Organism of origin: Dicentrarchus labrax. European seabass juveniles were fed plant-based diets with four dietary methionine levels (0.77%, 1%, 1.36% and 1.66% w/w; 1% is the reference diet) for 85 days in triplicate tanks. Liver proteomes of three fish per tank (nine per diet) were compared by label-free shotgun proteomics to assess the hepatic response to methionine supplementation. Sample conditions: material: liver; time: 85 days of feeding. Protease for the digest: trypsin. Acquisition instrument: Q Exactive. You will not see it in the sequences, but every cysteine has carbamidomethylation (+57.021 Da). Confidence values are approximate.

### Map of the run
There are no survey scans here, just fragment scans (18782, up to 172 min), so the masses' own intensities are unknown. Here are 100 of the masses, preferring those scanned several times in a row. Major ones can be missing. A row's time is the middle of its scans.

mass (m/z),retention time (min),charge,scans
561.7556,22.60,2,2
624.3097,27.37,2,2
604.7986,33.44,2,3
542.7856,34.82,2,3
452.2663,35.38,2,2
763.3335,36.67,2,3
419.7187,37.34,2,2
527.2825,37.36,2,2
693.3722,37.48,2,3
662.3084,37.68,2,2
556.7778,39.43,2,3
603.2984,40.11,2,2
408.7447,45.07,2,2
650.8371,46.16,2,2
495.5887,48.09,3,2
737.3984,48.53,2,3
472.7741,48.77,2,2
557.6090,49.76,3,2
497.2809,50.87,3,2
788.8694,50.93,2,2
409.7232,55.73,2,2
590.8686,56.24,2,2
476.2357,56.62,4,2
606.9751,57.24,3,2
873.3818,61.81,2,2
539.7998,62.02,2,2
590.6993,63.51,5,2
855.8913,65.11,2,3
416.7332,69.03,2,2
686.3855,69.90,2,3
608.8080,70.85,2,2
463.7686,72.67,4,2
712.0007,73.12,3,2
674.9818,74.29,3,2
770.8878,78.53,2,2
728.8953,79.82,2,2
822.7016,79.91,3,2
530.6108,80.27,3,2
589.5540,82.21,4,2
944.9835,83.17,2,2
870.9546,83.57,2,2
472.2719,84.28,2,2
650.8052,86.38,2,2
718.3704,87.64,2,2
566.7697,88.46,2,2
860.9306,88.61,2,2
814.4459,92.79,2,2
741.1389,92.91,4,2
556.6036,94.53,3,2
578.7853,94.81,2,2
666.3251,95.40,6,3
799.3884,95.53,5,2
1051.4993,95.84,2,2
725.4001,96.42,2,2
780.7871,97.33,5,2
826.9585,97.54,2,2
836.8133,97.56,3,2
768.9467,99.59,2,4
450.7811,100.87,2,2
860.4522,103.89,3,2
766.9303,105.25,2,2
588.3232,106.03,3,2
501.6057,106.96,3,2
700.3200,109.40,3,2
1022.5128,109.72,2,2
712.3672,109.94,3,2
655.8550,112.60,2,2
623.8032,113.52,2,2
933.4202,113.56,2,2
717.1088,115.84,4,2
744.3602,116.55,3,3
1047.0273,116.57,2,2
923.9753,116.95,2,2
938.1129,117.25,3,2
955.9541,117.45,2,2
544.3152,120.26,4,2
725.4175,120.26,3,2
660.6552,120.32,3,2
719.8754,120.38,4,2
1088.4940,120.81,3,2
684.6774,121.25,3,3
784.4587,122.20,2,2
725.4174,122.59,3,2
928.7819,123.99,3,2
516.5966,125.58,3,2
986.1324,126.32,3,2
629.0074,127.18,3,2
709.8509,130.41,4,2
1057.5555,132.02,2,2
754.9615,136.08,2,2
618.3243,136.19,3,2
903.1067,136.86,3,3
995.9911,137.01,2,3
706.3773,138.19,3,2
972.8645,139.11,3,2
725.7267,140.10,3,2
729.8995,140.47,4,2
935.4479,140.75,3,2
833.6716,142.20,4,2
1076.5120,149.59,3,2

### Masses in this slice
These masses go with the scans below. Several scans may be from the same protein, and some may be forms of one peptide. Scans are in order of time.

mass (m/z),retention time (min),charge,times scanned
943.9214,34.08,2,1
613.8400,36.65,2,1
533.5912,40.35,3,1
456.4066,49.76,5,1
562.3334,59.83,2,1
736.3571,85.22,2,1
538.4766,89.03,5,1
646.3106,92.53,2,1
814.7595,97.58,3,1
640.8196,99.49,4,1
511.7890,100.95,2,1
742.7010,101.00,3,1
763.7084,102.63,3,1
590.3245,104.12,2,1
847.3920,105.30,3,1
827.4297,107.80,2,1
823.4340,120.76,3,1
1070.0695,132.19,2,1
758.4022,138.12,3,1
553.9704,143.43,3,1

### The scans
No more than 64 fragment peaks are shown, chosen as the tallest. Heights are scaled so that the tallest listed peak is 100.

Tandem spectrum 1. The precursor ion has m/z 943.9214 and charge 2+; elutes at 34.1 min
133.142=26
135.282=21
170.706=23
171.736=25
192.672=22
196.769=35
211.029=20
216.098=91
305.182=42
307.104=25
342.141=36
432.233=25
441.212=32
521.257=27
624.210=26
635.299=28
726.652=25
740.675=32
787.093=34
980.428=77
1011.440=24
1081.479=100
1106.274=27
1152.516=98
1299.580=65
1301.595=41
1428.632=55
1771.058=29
Annotation: b2 = 216.098, y3 = 305.182, b4-H2O = 342.141, b5-H2O = 441.212, y5 = 521.257, y6 = 635.299, y10 = 980.428, y11 = 1081.479, y12 = 1152.516, y13 = 1299.580, y14 = 1428.632
Candidates, best first:
- SQSGVEFATSGSNNTDTGK: 99%
Source protein: Non-selective voltage-gated ion channel VDAC3 (vdac3, A0A8C4EDF4)

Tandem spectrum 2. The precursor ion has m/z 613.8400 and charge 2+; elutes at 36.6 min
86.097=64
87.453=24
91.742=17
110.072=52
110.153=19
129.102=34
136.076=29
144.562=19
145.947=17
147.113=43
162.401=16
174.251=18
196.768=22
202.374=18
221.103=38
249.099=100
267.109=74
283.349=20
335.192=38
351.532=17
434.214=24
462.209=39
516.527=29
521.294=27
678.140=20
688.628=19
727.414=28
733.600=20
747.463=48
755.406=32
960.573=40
Annotation: imm(L/I) = 86.097, imm(H) = 110.072, y1-H2O = 129.102, y1 = 147.113, b2-H2O = 249.099, b2 = 267.109, y3 = 335.192, b4-H2O = 462.209, y5 = 521.294, y7 = 747.463, y9 = 960.573
Candidates, best first:
- EHNVILSVTSK: 99%
Source protein: Tapasin (Dila-TPN, G9BBX5)

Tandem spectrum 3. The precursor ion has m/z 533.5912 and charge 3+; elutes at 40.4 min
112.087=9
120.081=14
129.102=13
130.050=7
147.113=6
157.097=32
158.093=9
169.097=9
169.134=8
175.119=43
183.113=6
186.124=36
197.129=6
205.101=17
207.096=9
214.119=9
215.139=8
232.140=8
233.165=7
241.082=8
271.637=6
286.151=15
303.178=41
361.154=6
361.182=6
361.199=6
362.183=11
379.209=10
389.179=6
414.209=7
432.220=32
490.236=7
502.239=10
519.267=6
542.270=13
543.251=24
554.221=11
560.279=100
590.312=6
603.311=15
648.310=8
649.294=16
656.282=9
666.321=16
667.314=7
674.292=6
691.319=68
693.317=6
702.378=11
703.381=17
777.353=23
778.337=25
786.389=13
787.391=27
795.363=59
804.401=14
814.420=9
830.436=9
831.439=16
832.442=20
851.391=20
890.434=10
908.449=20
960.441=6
Annotation: imm(R-NH3) = 112.087, y1-NH3 = 158.093, y1 = 175.119, y4-H2O++ = 271.637, y2-NH3 = 286.151, y2 = 303.178, b3-H2O = 361.199, b3-NH3 = 362.183, b3 = 379.209, b7-H2O++ = 389.179, y3-H2O = 414.209, y3 = 432.220, b5-H2O = 519.267, y4-H2O = 542.270, y4-NH3 = 543.251, y4 = 560.279, b6-H2O = 648.310, b6-NH3 = 649.294, b6 = 666.321, y5-NH3 = 674.292, y5 = 691.319, b7-H2O = 777.353, b7-NH3 = 778.337, y6-H2O = 786.389, b7 = 795.363, y6 = 804.401, b8-H2O = 890.434, b8 = 908.449
Candidates, best first:
- QIHSAEELMQEQR: 99%
Source protein: DnaJ homolog subfamily C member 3 (dnajc3a, A0A8P4KNF2)

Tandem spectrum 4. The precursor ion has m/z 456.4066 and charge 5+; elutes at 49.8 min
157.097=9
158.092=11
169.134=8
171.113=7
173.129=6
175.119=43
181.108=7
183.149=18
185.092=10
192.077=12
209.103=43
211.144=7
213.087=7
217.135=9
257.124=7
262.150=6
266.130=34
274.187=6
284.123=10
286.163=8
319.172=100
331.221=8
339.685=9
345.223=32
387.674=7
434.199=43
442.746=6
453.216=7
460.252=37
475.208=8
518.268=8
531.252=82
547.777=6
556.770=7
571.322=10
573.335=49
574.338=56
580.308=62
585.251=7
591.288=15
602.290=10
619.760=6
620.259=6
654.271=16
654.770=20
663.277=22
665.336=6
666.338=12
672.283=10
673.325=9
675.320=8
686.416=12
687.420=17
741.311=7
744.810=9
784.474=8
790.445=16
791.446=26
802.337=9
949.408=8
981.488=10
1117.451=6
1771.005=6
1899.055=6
Annotation: y1-NH3 = 158.092, internal-VA = 171.113, y1 = 175.119, a2 = 181.108, internal-PD-CO = 185.092, b2 = 209.103, internal-PD = 213.087, y5-H2O++ = 257.124, y2 = 262.150, y5++ = 266.130, internal-APD = 284.123, y3 = 319.172, y4 = 434.199, b8++ = 475.208, y5 = 531.252, b10++ = 585.251, y6 = 602.290, b11-H2O++ = 619.760, b11-H2O++ isotope = 620.259, b12-H2O++ = 663.277, b12++ = 672.283, y7 = 673.325, b13-H2O++ = 744.810, b7 = 802.337, b8 = 949.408
Candidates, best first:
- AHHDFGHFYGSSYVAAPDGSR: 99%
Source protein: Beta-ureidopropionase (upb1, A0A8C4EA78)

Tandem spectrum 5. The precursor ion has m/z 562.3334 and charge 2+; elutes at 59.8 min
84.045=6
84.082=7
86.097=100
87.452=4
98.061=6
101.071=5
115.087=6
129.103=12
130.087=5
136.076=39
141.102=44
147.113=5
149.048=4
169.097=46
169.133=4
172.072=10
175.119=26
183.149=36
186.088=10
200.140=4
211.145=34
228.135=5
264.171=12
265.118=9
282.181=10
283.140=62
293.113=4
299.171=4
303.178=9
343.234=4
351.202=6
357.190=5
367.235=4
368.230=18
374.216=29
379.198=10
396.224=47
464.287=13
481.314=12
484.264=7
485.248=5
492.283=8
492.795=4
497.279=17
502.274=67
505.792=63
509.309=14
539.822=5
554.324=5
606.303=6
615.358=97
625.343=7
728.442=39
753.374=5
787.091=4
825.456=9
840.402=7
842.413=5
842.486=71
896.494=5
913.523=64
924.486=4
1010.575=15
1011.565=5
Annotation: none made
Candidates, best first: none found

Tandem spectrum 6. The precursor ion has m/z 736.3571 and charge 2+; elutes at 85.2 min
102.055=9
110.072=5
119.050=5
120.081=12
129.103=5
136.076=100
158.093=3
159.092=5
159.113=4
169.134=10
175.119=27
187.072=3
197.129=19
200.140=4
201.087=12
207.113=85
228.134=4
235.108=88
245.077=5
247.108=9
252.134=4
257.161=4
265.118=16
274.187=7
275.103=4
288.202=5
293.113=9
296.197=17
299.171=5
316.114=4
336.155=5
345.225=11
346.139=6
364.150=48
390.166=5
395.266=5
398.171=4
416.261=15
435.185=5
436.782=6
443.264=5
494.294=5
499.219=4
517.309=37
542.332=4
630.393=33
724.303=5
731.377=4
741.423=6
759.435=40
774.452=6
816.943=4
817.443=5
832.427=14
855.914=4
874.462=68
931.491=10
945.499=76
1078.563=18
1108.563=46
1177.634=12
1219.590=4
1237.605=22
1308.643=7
Annotation: imm(E) = 102.055, imm(Y) = 136.076, y1-NH3 = 158.093, y1 = 175.119, internal-AD = 187.072, internal-AE = 201.087, a2 = 207.113, b2 = 235.108, internal-DE = 245.077, y2-NH3 = 257.161, internal-EY-CO = 265.118, y2 = 274.187, internal-EY-H2O = 275.103, internal-EY = 293.113, internal-ADE = 316.114, a3 = 336.155, y3 = 345.225, b3-H2O = 346.139, b3 = 364.150, y4 = 416.261, internal-AEYA = 435.185, y5 = 517.309, y6 = 630.393, y7-H2O = 741.423, y7 = 759.435, y8 = 874.462, y9 = 945.499, y10 = 1108.563, y11-H2O = 1219.590, y11 = 1237.605, y12 = 1308.643
Candidates, best first:
- YAEYADELTAAVR: 99%
Source protein: Beta-ureidopropionase (upb1, A0A8C4EA78)

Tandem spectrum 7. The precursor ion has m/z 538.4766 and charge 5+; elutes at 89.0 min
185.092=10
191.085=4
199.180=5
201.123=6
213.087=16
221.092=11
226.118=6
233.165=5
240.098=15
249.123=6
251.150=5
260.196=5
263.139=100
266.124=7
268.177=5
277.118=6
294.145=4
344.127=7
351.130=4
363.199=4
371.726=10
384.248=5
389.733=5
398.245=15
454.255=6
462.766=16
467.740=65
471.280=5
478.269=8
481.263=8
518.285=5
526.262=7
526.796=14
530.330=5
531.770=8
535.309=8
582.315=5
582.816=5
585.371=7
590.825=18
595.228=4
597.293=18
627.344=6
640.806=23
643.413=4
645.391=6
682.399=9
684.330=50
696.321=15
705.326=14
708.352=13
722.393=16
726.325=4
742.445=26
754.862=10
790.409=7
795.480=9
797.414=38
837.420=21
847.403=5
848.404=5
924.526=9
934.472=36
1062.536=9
Annotation: internal-LS = 201.123, internal-PQ = 226.118, internal-HL = 251.150, internal-GAH = 266.124, b2-NH3 = 268.177, y3 = 363.199, b7-NH3++ = 389.733, b7++ = 398.245, b8-NH3++ = 454.255, b8++ = 462.766, y8++ = 467.740, b9-NH3++ = 518.285, y4 = 526.262, b9++ = 526.796, y10++ = 531.770, b10-NH3++ = 582.315, b10-NH3++ isotope = 582.816, b10++ = 590.825, y5 = 597.293, y12++ = 640.806, b6 = 682.399, y6 = 684.330, y13-H2O++ = 696.321, y13++ = 705.326, y14++ = 754.862, b7 = 795.480, y7 = 797.414, b8 = 924.526, y8 = 934.472, y10 = 1062.536
Candidates, best first:
- KRPQTALEQQVESMGAHLSAYTSR: 99%
Source protein: Mitochondrial-processing peptidase subunit beta (QCR1, E6ZFV8)

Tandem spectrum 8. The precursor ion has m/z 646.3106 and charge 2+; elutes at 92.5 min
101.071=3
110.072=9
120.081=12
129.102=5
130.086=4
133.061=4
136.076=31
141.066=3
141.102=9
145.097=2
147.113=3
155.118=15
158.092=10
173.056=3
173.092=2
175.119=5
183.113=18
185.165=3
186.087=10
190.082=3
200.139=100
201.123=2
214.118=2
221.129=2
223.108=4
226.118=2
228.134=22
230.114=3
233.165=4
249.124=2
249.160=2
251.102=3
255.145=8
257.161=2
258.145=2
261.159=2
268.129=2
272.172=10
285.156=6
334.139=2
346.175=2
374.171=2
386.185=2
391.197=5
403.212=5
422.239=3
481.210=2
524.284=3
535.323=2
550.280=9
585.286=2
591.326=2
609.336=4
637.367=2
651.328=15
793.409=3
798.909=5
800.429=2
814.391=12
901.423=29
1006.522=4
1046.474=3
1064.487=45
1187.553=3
Annotation: imm(F) = 120.081, imm(Y) = 136.076, y1-NH3 = 158.092, y1 = 175.119, a2 = 200.139, internal-TF-CO = 221.129, internal-YS-CO = 223.108, b2 = 228.134, internal-TF = 249.124, internal-YS = 251.102, y2-NH3 = 255.145, y2 = 272.172, b3-NH3 = 374.171, y3-NH3 = 386.185, b3 = 391.197, y3 = 403.212, y4 = 550.280, y5 = 651.328, y6 = 814.391, y7 = 901.423, y8-H2O = 1046.474, y8 = 1064.487
Candidates, best first:
- NIYSYTFMPR: 99%
Source protein: Epoxide hydrolase (ephx5, A0A8C4D8I4)
Likely interfering peptide: IHGTSIPMDGEYLTFTR/3 at m/z 646.65, with y4 = 524.284, b6 = 609.336, y5 = 637.367, y6 = 800.429

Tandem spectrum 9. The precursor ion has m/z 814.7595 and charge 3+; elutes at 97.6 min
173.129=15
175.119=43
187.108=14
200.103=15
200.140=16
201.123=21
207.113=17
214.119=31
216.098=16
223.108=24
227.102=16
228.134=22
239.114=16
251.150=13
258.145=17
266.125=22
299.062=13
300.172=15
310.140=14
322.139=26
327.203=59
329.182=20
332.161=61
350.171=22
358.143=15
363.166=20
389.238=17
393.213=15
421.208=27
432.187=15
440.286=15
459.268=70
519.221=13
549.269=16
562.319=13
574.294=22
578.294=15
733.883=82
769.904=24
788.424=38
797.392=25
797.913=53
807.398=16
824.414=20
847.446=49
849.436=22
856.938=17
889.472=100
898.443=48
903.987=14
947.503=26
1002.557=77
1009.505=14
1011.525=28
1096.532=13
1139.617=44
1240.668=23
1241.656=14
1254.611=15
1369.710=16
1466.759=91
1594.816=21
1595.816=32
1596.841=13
Annotation: internal-SL-CO = 173.129, y1 = 175.119, b2 = 187.108, internal-AQ = 200.103, internal-SL = 201.123, internal-QS = 216.098, internal-PE = 227.102, internal-VGA = 228.134, internal-TH = 239.114, internal-HL = 251.150, internal-SYA = 322.139, internal-QSL = 329.182, b3-H2O = 332.161, b3 = 350.171, internal-YAQ = 363.166, a4 = 393.213, b4 = 421.208, y4 = 459.268, b5 = 549.269, y5 = 574.294, internal-PETHL = 578.294, y13++ = 733.883, y7 = 788.424, y15++ = 797.913, y16++ = 847.446, y8 = 889.472, y17++ = 903.987, y18++ = 947.503, y9 = 1002.557, y19++ = 1011.525, y10 = 1139.617, y11 = 1240.668, y12 = 1369.710, y13 = 1466.759, y15 = 1594.816, y15 isotope = 1595.816
Candidates, best first:
- VSYAQSLVGAPETHLTTLDNGLR: 99%
Source protein: Mitochondrial-processing peptidase subunit beta (QCR1, E6ZFV8)

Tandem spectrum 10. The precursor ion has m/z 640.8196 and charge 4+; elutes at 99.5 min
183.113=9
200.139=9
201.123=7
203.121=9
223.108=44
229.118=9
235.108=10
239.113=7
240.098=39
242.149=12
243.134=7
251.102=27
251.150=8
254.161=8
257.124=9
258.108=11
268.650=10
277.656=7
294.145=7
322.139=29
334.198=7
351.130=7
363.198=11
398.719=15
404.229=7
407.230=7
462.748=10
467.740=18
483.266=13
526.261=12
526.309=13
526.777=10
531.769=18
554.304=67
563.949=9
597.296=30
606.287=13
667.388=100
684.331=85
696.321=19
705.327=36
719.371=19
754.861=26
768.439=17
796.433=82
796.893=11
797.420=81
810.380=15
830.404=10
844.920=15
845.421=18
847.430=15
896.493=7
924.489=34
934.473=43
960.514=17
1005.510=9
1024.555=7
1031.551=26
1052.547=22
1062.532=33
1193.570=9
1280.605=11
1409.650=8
Relative to scan 7, this peptide measures about 128.10 Da lighter. The peaks in common include that scan's y6, y7, y8, y8++, y10, y10++, y13++ and y14++. Shifted by that mass, divided by the ion's charge: that scan's b6 to 554.304 (b5 here), b7 to 667.388 (b6 here), b7++ to 334.198 (b6++ here), b8 to 796.433 (b7 here), b8++ to 398.719 (b7++ here).
Annotation: internal-LS-H2O = 183.113, internal-LS = 201.123, internal-VE = 229.118, internal-AY = 235.108, internal-EQ-H2O = 240.098, internal-LE = 243.134, internal-HL = 251.150, b2 = 254.161, internal-QQ = 257.124, internal-EQ = 258.108, b5-H2O++ = 268.650, b5++ = 277.656, b6++ = 334.198, y3 = 363.198, b7++ = 398.719, b8++ = 462.748, y8++ = 467.740, b4 = 483.266, y4 = 526.261, a5 = 526.309, b9++ = 526.777, y10++ = 531.769, b5 = 554.304, y5 = 597.296, b6 = 667.388, y6 = 684.331, y13-H2O++ = 696.321, y13++ = 705.327, y14++ = 754.861, a7 = 768.439, b7 = 796.433, y7 = 797.420, y15-NH3++ = 810.380, a8 = 896.493, b8 = 924.489, y8 = 934.473, y9 = 1005.510, a9 = 1024.555, b9 = 1052.547, y10 = 1062.532, y11 = 1193.570, y12 = 1280.605, y13 = 1409.650
Candidates, best first:
- RPQTALEQQVESMGAHLSAYTSR: 99%
Source protein: Mitochondrial-processing peptidase subunit beta (QCR1, E6ZFV8)
Likely interfering peptide: SYALQLSDWAK/2 at m/z 641.33, with b2 = 251.102, b3 = 322.139, y3 = 404.229, y5 = 606.287, y6 = 719.371, y7 = 847.430, y8 = 960.514, y9 = 1031.551

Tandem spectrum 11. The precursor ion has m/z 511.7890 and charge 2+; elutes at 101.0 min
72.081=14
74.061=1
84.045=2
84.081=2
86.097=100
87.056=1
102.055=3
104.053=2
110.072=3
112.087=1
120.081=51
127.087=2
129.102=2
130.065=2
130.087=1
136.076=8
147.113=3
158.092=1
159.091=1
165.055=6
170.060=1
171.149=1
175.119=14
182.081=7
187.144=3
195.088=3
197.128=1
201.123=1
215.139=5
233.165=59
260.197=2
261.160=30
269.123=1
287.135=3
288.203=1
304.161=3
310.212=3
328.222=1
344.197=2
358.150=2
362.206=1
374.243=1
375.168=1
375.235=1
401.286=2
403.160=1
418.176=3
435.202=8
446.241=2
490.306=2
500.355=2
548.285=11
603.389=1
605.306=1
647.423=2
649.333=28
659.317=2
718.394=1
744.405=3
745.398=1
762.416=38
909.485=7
Annotation: imm(T) = 74.061, imm(E-H2O) = 84.045, imm(L/I) = 86.097, imm(E) = 102.055, imm(M) = 104.053, imm(R-NH3) = 112.087, imm(F) = 120.081, y1-NH3 = 158.092, y1 = 175.119, internal-LT-CO = 187.144, internal-LT-H2O = 197.128, internal-LT = 215.139, a2 = 233.165, b2 = 261.160, y2-NH3 = 287.135, y2 = 304.161, internal-LTL-H2O = 310.212, internal-LTL = 328.222, internal-FLT-H2O = 344.197, internal-FLT = 362.206, b3 = 374.243, y3-NH3 = 418.176, y3 = 435.202, y7-H2O++ = 446.241, y4 = 548.285, y5 = 649.333, y6-H2O = 744.405, y6 = 762.416, y7 = 909.485
Candidates, best first:
- IFLTLMER: 99%
Source protein: Epoxide hydrolase (ephx5, A0A8C4D8I4)

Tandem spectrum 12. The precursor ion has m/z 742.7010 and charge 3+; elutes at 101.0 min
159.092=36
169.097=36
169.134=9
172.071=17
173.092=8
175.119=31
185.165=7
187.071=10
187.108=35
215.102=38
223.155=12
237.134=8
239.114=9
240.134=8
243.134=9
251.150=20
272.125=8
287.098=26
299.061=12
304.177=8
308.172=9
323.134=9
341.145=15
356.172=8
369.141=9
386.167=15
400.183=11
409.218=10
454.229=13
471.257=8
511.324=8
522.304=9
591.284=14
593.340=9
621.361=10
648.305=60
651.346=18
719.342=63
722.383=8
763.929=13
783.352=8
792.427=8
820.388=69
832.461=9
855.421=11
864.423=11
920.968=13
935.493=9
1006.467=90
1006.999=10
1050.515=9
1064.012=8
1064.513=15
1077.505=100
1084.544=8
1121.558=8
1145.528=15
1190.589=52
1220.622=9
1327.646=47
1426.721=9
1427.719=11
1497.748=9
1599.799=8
Annotation: imm(W) = 159.092, internal-GN = 172.071, internal-TA = 173.092, y1 = 175.119, a2 = 187.108, b2 = 215.102, internal-HL-CO = 223.155, internal-VH = 237.134, internal-LE = 243.134, internal-HL = 251.150, b3 = 272.125, internal-N[+0.9840]GN = 287.098, internal-AVH = 308.172, b4-NH3 = 369.141, b4 = 386.167, internal-N[+0.9840]GNL = 400.183, internal-TAVH = 409.218, y5 = 591.284, y6 = 648.305, y7 = 719.342, b8-NH3 = 783.352, y8 = 820.388, y16-H2O++ = 855.421, y16++ = 864.423, y17++ = 920.968, y9 = 1006.467, y20++ = 1064.012, y20++ isotope = 1064.513, y10 = 1077.505, y11 = 1190.589, b12 = 1220.622, y12 = 1327.646, y13 = 1426.721, y13 isotope = 1427.719, y14 = 1497.748
Candidates, best first:
- VN[+0.9840]GNLETAVHLAWTAGSNNTR: 98%
Source protein: Non-selective voltage-gated ion channel VDAC3 (vdac3, A0A8C4EDF4)

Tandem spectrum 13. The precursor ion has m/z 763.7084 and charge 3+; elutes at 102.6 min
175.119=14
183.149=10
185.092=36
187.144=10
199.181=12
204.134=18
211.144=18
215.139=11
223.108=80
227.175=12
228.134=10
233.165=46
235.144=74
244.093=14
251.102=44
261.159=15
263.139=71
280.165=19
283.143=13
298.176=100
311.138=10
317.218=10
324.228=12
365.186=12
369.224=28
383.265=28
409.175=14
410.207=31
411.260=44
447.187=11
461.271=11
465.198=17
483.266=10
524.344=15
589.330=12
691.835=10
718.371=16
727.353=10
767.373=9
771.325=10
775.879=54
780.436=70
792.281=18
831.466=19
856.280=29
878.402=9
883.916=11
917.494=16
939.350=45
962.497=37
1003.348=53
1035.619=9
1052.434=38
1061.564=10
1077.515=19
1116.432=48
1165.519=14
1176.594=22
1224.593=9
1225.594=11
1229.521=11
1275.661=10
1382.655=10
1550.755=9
Annotation: y1 = 175.119, a2 = 235.144, b2 = 263.139, y3 = 369.224, b3 = 410.207, y4 = 483.266, y12++ = 691.835, y13++ = 727.353, y14-NH3++ = 767.373, y14++ = 775.879, y7 = 780.436, y16++ = 883.916, y8 = 917.494, y9 = 1077.515, y10 = 1224.593, y10 isotope = 1225.594, y12 = 1382.655, y14 = 1550.755
Candidates, best first:
- VYFITDPAGTFCHPSLNPPR: 99%
Source protein: Tapasin (Dila-TPN, G9BBX5)
Likely interfering peptide: SPLIIFGDCDM[+15.9949]DK/2 at m/z 763.85, with b2 = 185.092, b3 = 298.176, y3 = 409.175, b4 = 411.260, b5 = 524.344, y7 = 856.280, y8 = 1003.348, y9 = 1116.432, y10 = 1229.521

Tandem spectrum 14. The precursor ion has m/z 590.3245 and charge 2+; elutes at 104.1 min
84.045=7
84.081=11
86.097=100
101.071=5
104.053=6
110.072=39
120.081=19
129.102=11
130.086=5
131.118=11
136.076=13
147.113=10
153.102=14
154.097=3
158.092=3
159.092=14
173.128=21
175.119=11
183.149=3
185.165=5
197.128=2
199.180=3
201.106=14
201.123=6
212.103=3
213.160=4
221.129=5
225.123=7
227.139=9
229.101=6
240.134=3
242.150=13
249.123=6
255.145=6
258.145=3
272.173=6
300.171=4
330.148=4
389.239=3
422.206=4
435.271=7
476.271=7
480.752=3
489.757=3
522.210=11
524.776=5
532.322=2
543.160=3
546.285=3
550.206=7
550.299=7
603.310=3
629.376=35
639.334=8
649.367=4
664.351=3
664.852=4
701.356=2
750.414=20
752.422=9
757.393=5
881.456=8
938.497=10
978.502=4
Annotation: imm(E-H2O) = 84.045, imm(K-NH3) = 84.081, imm(L/I) = 86.097, imm(Q) = 101.071, y1-H2O = 129.102, y1-NH3 = 130.086, imm(Y) = 136.076, y1 = 147.113, imm(W) = 159.092, b2-NH3 = 225.123, b2 = 242.150, y2-H2O = 258.145, y3 = 389.239, y4 = 476.271, y8-H2O++ = 524.776, y5 = 639.334, y6 = 752.422, y7 = 938.497
Candidates, best first:
- IQWLYSLEK: 99%
Source protein: Ig-like domain-containing protein (LOC127356186, A0A8C4NU27)

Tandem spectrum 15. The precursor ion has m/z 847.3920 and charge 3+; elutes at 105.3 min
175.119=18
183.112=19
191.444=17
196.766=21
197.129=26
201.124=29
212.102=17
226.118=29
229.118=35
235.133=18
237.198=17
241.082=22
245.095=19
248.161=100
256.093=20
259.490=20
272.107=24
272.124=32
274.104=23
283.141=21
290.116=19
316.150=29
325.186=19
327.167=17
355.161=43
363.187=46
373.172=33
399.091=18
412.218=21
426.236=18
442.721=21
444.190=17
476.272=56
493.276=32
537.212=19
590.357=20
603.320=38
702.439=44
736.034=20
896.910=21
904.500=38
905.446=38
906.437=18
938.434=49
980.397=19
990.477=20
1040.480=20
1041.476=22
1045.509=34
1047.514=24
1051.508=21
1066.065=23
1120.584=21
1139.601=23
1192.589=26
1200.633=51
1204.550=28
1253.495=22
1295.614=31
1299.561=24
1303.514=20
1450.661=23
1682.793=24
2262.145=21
Annotation: y2 = 248.161, internal-GDT-H2O = 256.093, b3 = 272.124, internal-GDT = 274.104, internal-DTV = 316.150, b4-H2O = 355.161, y3 = 363.187, b4 = 373.172, y4 = 476.272, y6 = 702.439, y8 = 904.500, y10-H2O = 1120.584
Candidates, best first:
- VGDTVEEFHCNNSFSDLIIDTK: 90%
Source protein: GTP cyclohydrolase 1 (GCH1, E6ZHP6)

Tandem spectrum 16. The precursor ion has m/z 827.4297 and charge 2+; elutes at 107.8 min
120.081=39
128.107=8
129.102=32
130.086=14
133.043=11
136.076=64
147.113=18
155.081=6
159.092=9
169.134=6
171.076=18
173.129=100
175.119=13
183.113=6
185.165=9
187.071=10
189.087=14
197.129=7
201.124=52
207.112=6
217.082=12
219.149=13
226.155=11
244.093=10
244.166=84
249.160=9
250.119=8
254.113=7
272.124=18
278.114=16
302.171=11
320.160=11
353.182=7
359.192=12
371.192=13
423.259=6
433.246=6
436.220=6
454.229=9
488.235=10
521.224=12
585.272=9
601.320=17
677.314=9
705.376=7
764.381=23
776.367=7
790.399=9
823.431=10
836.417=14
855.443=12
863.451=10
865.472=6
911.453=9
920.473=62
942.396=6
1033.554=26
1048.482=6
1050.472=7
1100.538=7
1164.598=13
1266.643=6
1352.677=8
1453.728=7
Annotation: y1-H2O = 129.102, y1-NH3 = 130.086, imm(Y) = 136.076, y1 = 147.113, internal-TS-H2O = 171.076, a2 = 173.129, b2-H2O = 183.113, internal-TS = 189.087, b2 = 201.124, y2-H2O = 226.155, y2 = 244.166, b3 = 302.171, internal-GVY = 320.160, y3 = 359.192, b4-H2O = 371.192, internal-LGVY = 433.246, y4 = 488.235, internal-YLED = 521.224, y5 = 601.320, y6 = 764.381, y7 = 863.451, y8 = 920.473, y9 = 1033.554, y10 = 1164.598, y12 = 1352.677, y13 = 1453.728
Candidates, best first:
- TVTSTMLGVYLEDPK: 90%
Source protein: GTP cyclohydrolase 1 (GCH1, E6ZHP6)

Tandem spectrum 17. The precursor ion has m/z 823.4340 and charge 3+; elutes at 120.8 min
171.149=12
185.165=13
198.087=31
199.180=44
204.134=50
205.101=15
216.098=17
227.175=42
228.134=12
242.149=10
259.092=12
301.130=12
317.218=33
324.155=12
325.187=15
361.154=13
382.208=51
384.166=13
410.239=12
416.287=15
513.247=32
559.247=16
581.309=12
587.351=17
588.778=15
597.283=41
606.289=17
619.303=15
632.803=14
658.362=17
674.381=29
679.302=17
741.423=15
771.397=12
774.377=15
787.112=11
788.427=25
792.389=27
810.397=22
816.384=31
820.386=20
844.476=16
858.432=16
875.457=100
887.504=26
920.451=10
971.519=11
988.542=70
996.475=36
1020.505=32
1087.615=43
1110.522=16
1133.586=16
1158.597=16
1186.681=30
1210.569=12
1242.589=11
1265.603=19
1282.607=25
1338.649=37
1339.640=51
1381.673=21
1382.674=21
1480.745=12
Annotation: internal-NT-H2O = 198.087, y2 = 204.134, internal-NT = 216.098, b2 = 259.092, internal-WN = 301.130, y3 = 317.218, y4 = 416.287, y6 = 587.351, b10-H2O++ = 597.283, b10++ = 606.289, b11-H2O++ = 632.803, y7 = 674.381, b6-H2O = 679.302, y8-NH3 = 771.397, y8 = 788.427, b7-H2O = 792.389, b7 = 810.397, y9-NH3 = 858.432, y9 = 875.457, y10-NH3 = 971.519, y10 = 988.542, b8 = 996.475, y11 = 1087.615, b9 = 1110.522, y12 = 1186.681, b11 = 1282.607, b12 = 1381.673, b12 isotope = 1382.674, b13 = 1480.745
Candidates, best first:
- EELHSTLWNTAVVISNSGNVLGK: 99%
Source protein: Beta-ureidopropionase (upb1, A0A8C4EA78)

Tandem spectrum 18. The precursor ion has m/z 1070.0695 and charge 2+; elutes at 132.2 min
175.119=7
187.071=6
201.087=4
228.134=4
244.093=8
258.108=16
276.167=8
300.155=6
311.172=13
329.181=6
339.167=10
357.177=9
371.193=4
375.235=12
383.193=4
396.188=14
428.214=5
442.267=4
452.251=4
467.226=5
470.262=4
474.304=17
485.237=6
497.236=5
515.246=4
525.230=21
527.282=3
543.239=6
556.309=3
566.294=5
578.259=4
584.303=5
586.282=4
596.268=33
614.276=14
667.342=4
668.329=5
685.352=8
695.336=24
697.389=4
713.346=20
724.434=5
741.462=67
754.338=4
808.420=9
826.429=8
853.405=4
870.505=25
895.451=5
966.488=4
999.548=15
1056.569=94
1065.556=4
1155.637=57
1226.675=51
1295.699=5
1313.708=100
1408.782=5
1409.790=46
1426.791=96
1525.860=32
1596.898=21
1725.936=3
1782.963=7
Annotation: y1 = 175.119, b2 = 187.071, internal-EA = 201.087, internal-GGL = 228.134, b3 = 244.093, internal-GEA = 258.108, y2 = 276.167, internal-LGE = 300.155, a4 = 329.181, b4-H2O = 339.167, b4 = 357.177, internal-LGEA = 371.193, y3 = 375.235, b5-H2O = 396.188, y4 = 474.304, a6 = 515.246, b6-H2O = 525.230, b6 = 543.239, a7 = 586.282, b7-H2O = 596.268, b7 = 614.276, a8 = 685.352, b8-H2O = 695.336, b8 = 713.346, y7-NH3 = 724.434, y7 = 741.462, b9-H2O = 808.420, b9 = 826.429, y8 = 870.505, b10-H2O = 895.451, b11-H2O = 966.488, y9 = 999.548, y10 = 1056.569, b12-H2O = 1065.556, y11 = 1155.637, y12 = 1226.675, y13-H2O = 1295.699, y13 = 1313.708, y14-H2O = 1408.782, y14 = 1426.791, y15 = 1525.860, y16 = 1596.898, y17 = 1725.936, y18 = 1782.963
Candidates, best first:
- EGGLGEAVLSAVGEEPGIVVTR: 99%
Source protein: Transketolase (tktb, A0A8C4HB22)

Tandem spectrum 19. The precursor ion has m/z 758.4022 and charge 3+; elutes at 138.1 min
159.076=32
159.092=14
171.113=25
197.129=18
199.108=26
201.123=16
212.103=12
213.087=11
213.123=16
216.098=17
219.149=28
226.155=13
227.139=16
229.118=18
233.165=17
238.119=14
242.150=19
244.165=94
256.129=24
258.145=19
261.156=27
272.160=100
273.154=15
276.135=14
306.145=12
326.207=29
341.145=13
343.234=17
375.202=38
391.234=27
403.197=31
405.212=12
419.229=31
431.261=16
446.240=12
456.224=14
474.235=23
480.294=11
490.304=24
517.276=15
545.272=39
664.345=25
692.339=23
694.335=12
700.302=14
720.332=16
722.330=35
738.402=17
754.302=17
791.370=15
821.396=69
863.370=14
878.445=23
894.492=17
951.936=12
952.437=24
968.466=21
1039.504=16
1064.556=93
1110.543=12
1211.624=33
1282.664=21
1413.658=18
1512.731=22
Annotation: b2 = 159.076, y2-H2O = 226.155, y2-NH3 = 227.139, internal-PTG-H2O = 238.119, y2 = 244.165, internal-PTG = 256.129, b3 = 272.160, internal-GFA = 276.135, internal-TGF = 306.145, y3-NH3 = 326.207, internal-PNE = 341.145, y3 = 343.234, a4 = 391.234, internal-PTGF = 403.197, b4 = 419.229, internal-PTGFA = 474.235, y4 = 480.294, internal-PTGFAA = 545.272, internal-PNELMH = 722.330, y16++ = 878.445, y9 = 1064.556, y10 = 1211.624, y11 = 1282.664
Candidates, best first:
- TGIFVPTGFAAFPNELMHVPK: 90%
Source protein: Epoxide hydrolase (ephx5, A0A8C4D8I4)

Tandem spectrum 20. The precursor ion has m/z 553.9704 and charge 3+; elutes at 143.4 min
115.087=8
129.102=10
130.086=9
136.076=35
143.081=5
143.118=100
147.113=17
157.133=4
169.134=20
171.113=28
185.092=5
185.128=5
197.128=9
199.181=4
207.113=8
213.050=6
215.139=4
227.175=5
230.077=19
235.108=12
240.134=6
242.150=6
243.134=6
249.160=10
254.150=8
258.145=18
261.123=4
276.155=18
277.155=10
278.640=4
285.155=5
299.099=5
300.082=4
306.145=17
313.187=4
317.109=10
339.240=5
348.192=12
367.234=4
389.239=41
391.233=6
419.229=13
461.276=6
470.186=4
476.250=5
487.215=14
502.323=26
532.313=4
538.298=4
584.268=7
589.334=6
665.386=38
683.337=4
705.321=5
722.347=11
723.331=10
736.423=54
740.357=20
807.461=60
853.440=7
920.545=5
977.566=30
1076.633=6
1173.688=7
Annotation: internal-AA-CO = 115.087, y1-H2O = 129.102, y1-NH3 = 130.086, imm(Y) = 136.076, internal-AA = 143.081, a2 = 143.118, y1 = 147.113, internal-LA-CO = 157.133, internal-PV-CO = 169.134, b2 = 171.113, internal-SP = 185.092, internal-LA = 185.128, internal-PV = 197.128, internal-IL-CO = 199.181, internal-AY-CO = 207.113, internal-LE-CO = 215.139, internal-IL = 227.175, internal-ND = 230.077, internal-AY = 235.108, internal-GLA = 242.150, internal-LE = 243.134, internal-YI-CO = 249.160, internal-PVG = 254.150, y2-H2O = 258.145, y2 = 276.155, internal-YI = 277.155, b3 = 285.155, internal-NDS-H2O = 299.099, internal-AAY = 306.145, internal-GLAA = 313.187, internal-NDS = 317.109, internal-AYI = 348.192, internal-PVGL = 367.234, y3 = 389.239, internal-LAAY = 419.229, internal-AYIL = 461.276, b5-NH3 = 470.186, b5 = 487.215, y4 = 502.323, b6 = 584.268, y5 = 665.386, b7 = 683.337, b8-H2O = 722.347, b8-NH3 = 723.331, y6 = 736.423, b8 = 740.357, y7 = 807.461, b9 = 853.440, y8 = 920.545, y9 = 977.566, y10 = 1076.633, y11 = 1173.688
Candidates, best first:
- GLNDSPVGLAAYILEK: 99%
Source protein: Epoxide hydrolase (ephx5, A0A8C4D8I4)

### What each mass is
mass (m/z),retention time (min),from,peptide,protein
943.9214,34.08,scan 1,SQSGVEFATSGSNNTDTGK,vdac3
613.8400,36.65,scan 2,EHNVILSVTSK,Dila-TPN
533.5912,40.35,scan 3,QIHSAEELMQEQR,dnajc3a
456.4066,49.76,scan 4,AHHDFGHFYGSSYVAAPDGSR,upb1
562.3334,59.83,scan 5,no label,-
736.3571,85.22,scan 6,YAEYADELTAAVR,upb1
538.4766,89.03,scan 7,KRPQTALEQQVESMGAHLSAYTSR,QCR1
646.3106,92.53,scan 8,NIYSYTFMPR,ephx5
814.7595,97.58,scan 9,VSYAQSLVGAPETHLTTLDNGLR,QCR1
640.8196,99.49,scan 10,RPQTALEQQVESMGAHLSAYTSR,QCR1
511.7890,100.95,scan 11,IFLTLMER,ephx5
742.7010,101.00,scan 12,VN[+0.9840]GNLETAVHLAWTAGSNNTR,vdac3
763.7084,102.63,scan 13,VYFITDPAGTFCHPSLNPPR,Dila-TPN
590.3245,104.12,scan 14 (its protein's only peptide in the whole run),IQWLYSLEK,Ig-like domain-containing protein (A0A8C4NU27) (rests on one peptide)
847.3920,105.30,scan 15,VGDTVEEFHCNNSFSDLIIDTK,GCH1
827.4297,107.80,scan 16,TVTSTMLGVYLEDPK,GCH1
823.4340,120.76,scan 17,EELHSTLWNTAVVISNSGNVLGK,upb1
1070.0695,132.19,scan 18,EGGLGEAVLSAVGEEPGIVVTR,tktb
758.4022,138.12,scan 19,TGIFVPTGFAAFPNELMHVPK,ephx5
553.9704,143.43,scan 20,GLNDSPVGLAAYILEK,ephx5

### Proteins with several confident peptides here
- Scans 1 and 12: 2 peptides of Non-selective voltage-gated ion channel VDAC3 (vdac3, A0A8C4EDF4). These scans cover residues 75-93 and 238-258 of its 323 residues.
- Scans 2 and 13: 2 peptides of Tapasin (Dila-TPN, G9BBX5). These scans cover residues 80-99 and 165-175 of its 442 residues.
- Scans 4, 6 and 17: 3 peptides of Beta-ureidopropionase (upb1, A0A8C4EA78). These scans cover residues 170-192, 305-325 and 361-373 of its 383 residues.
- Scans 7, 9 and 10: 3 peptides of Mitochondrial-processing peptidase subunit beta (QCR1, E6ZFV8). These scans cover residues 34-56 and 101-124 of its 478 residues.
- Scans 8, 11, 19 and 20: 4 peptides of Epoxide hydrolase (ephx5, A0A8C4D8I4). These scans cover residues 220-227, 327-342, 404-424 and 433-442 of its 469 residues.
- Scans 15 and 16: 2 peptides of GTP cyclohydrolase 1 (GCH1, E6ZHP6). These scans cover residues 9-30 and 209-223 of its 235 residues.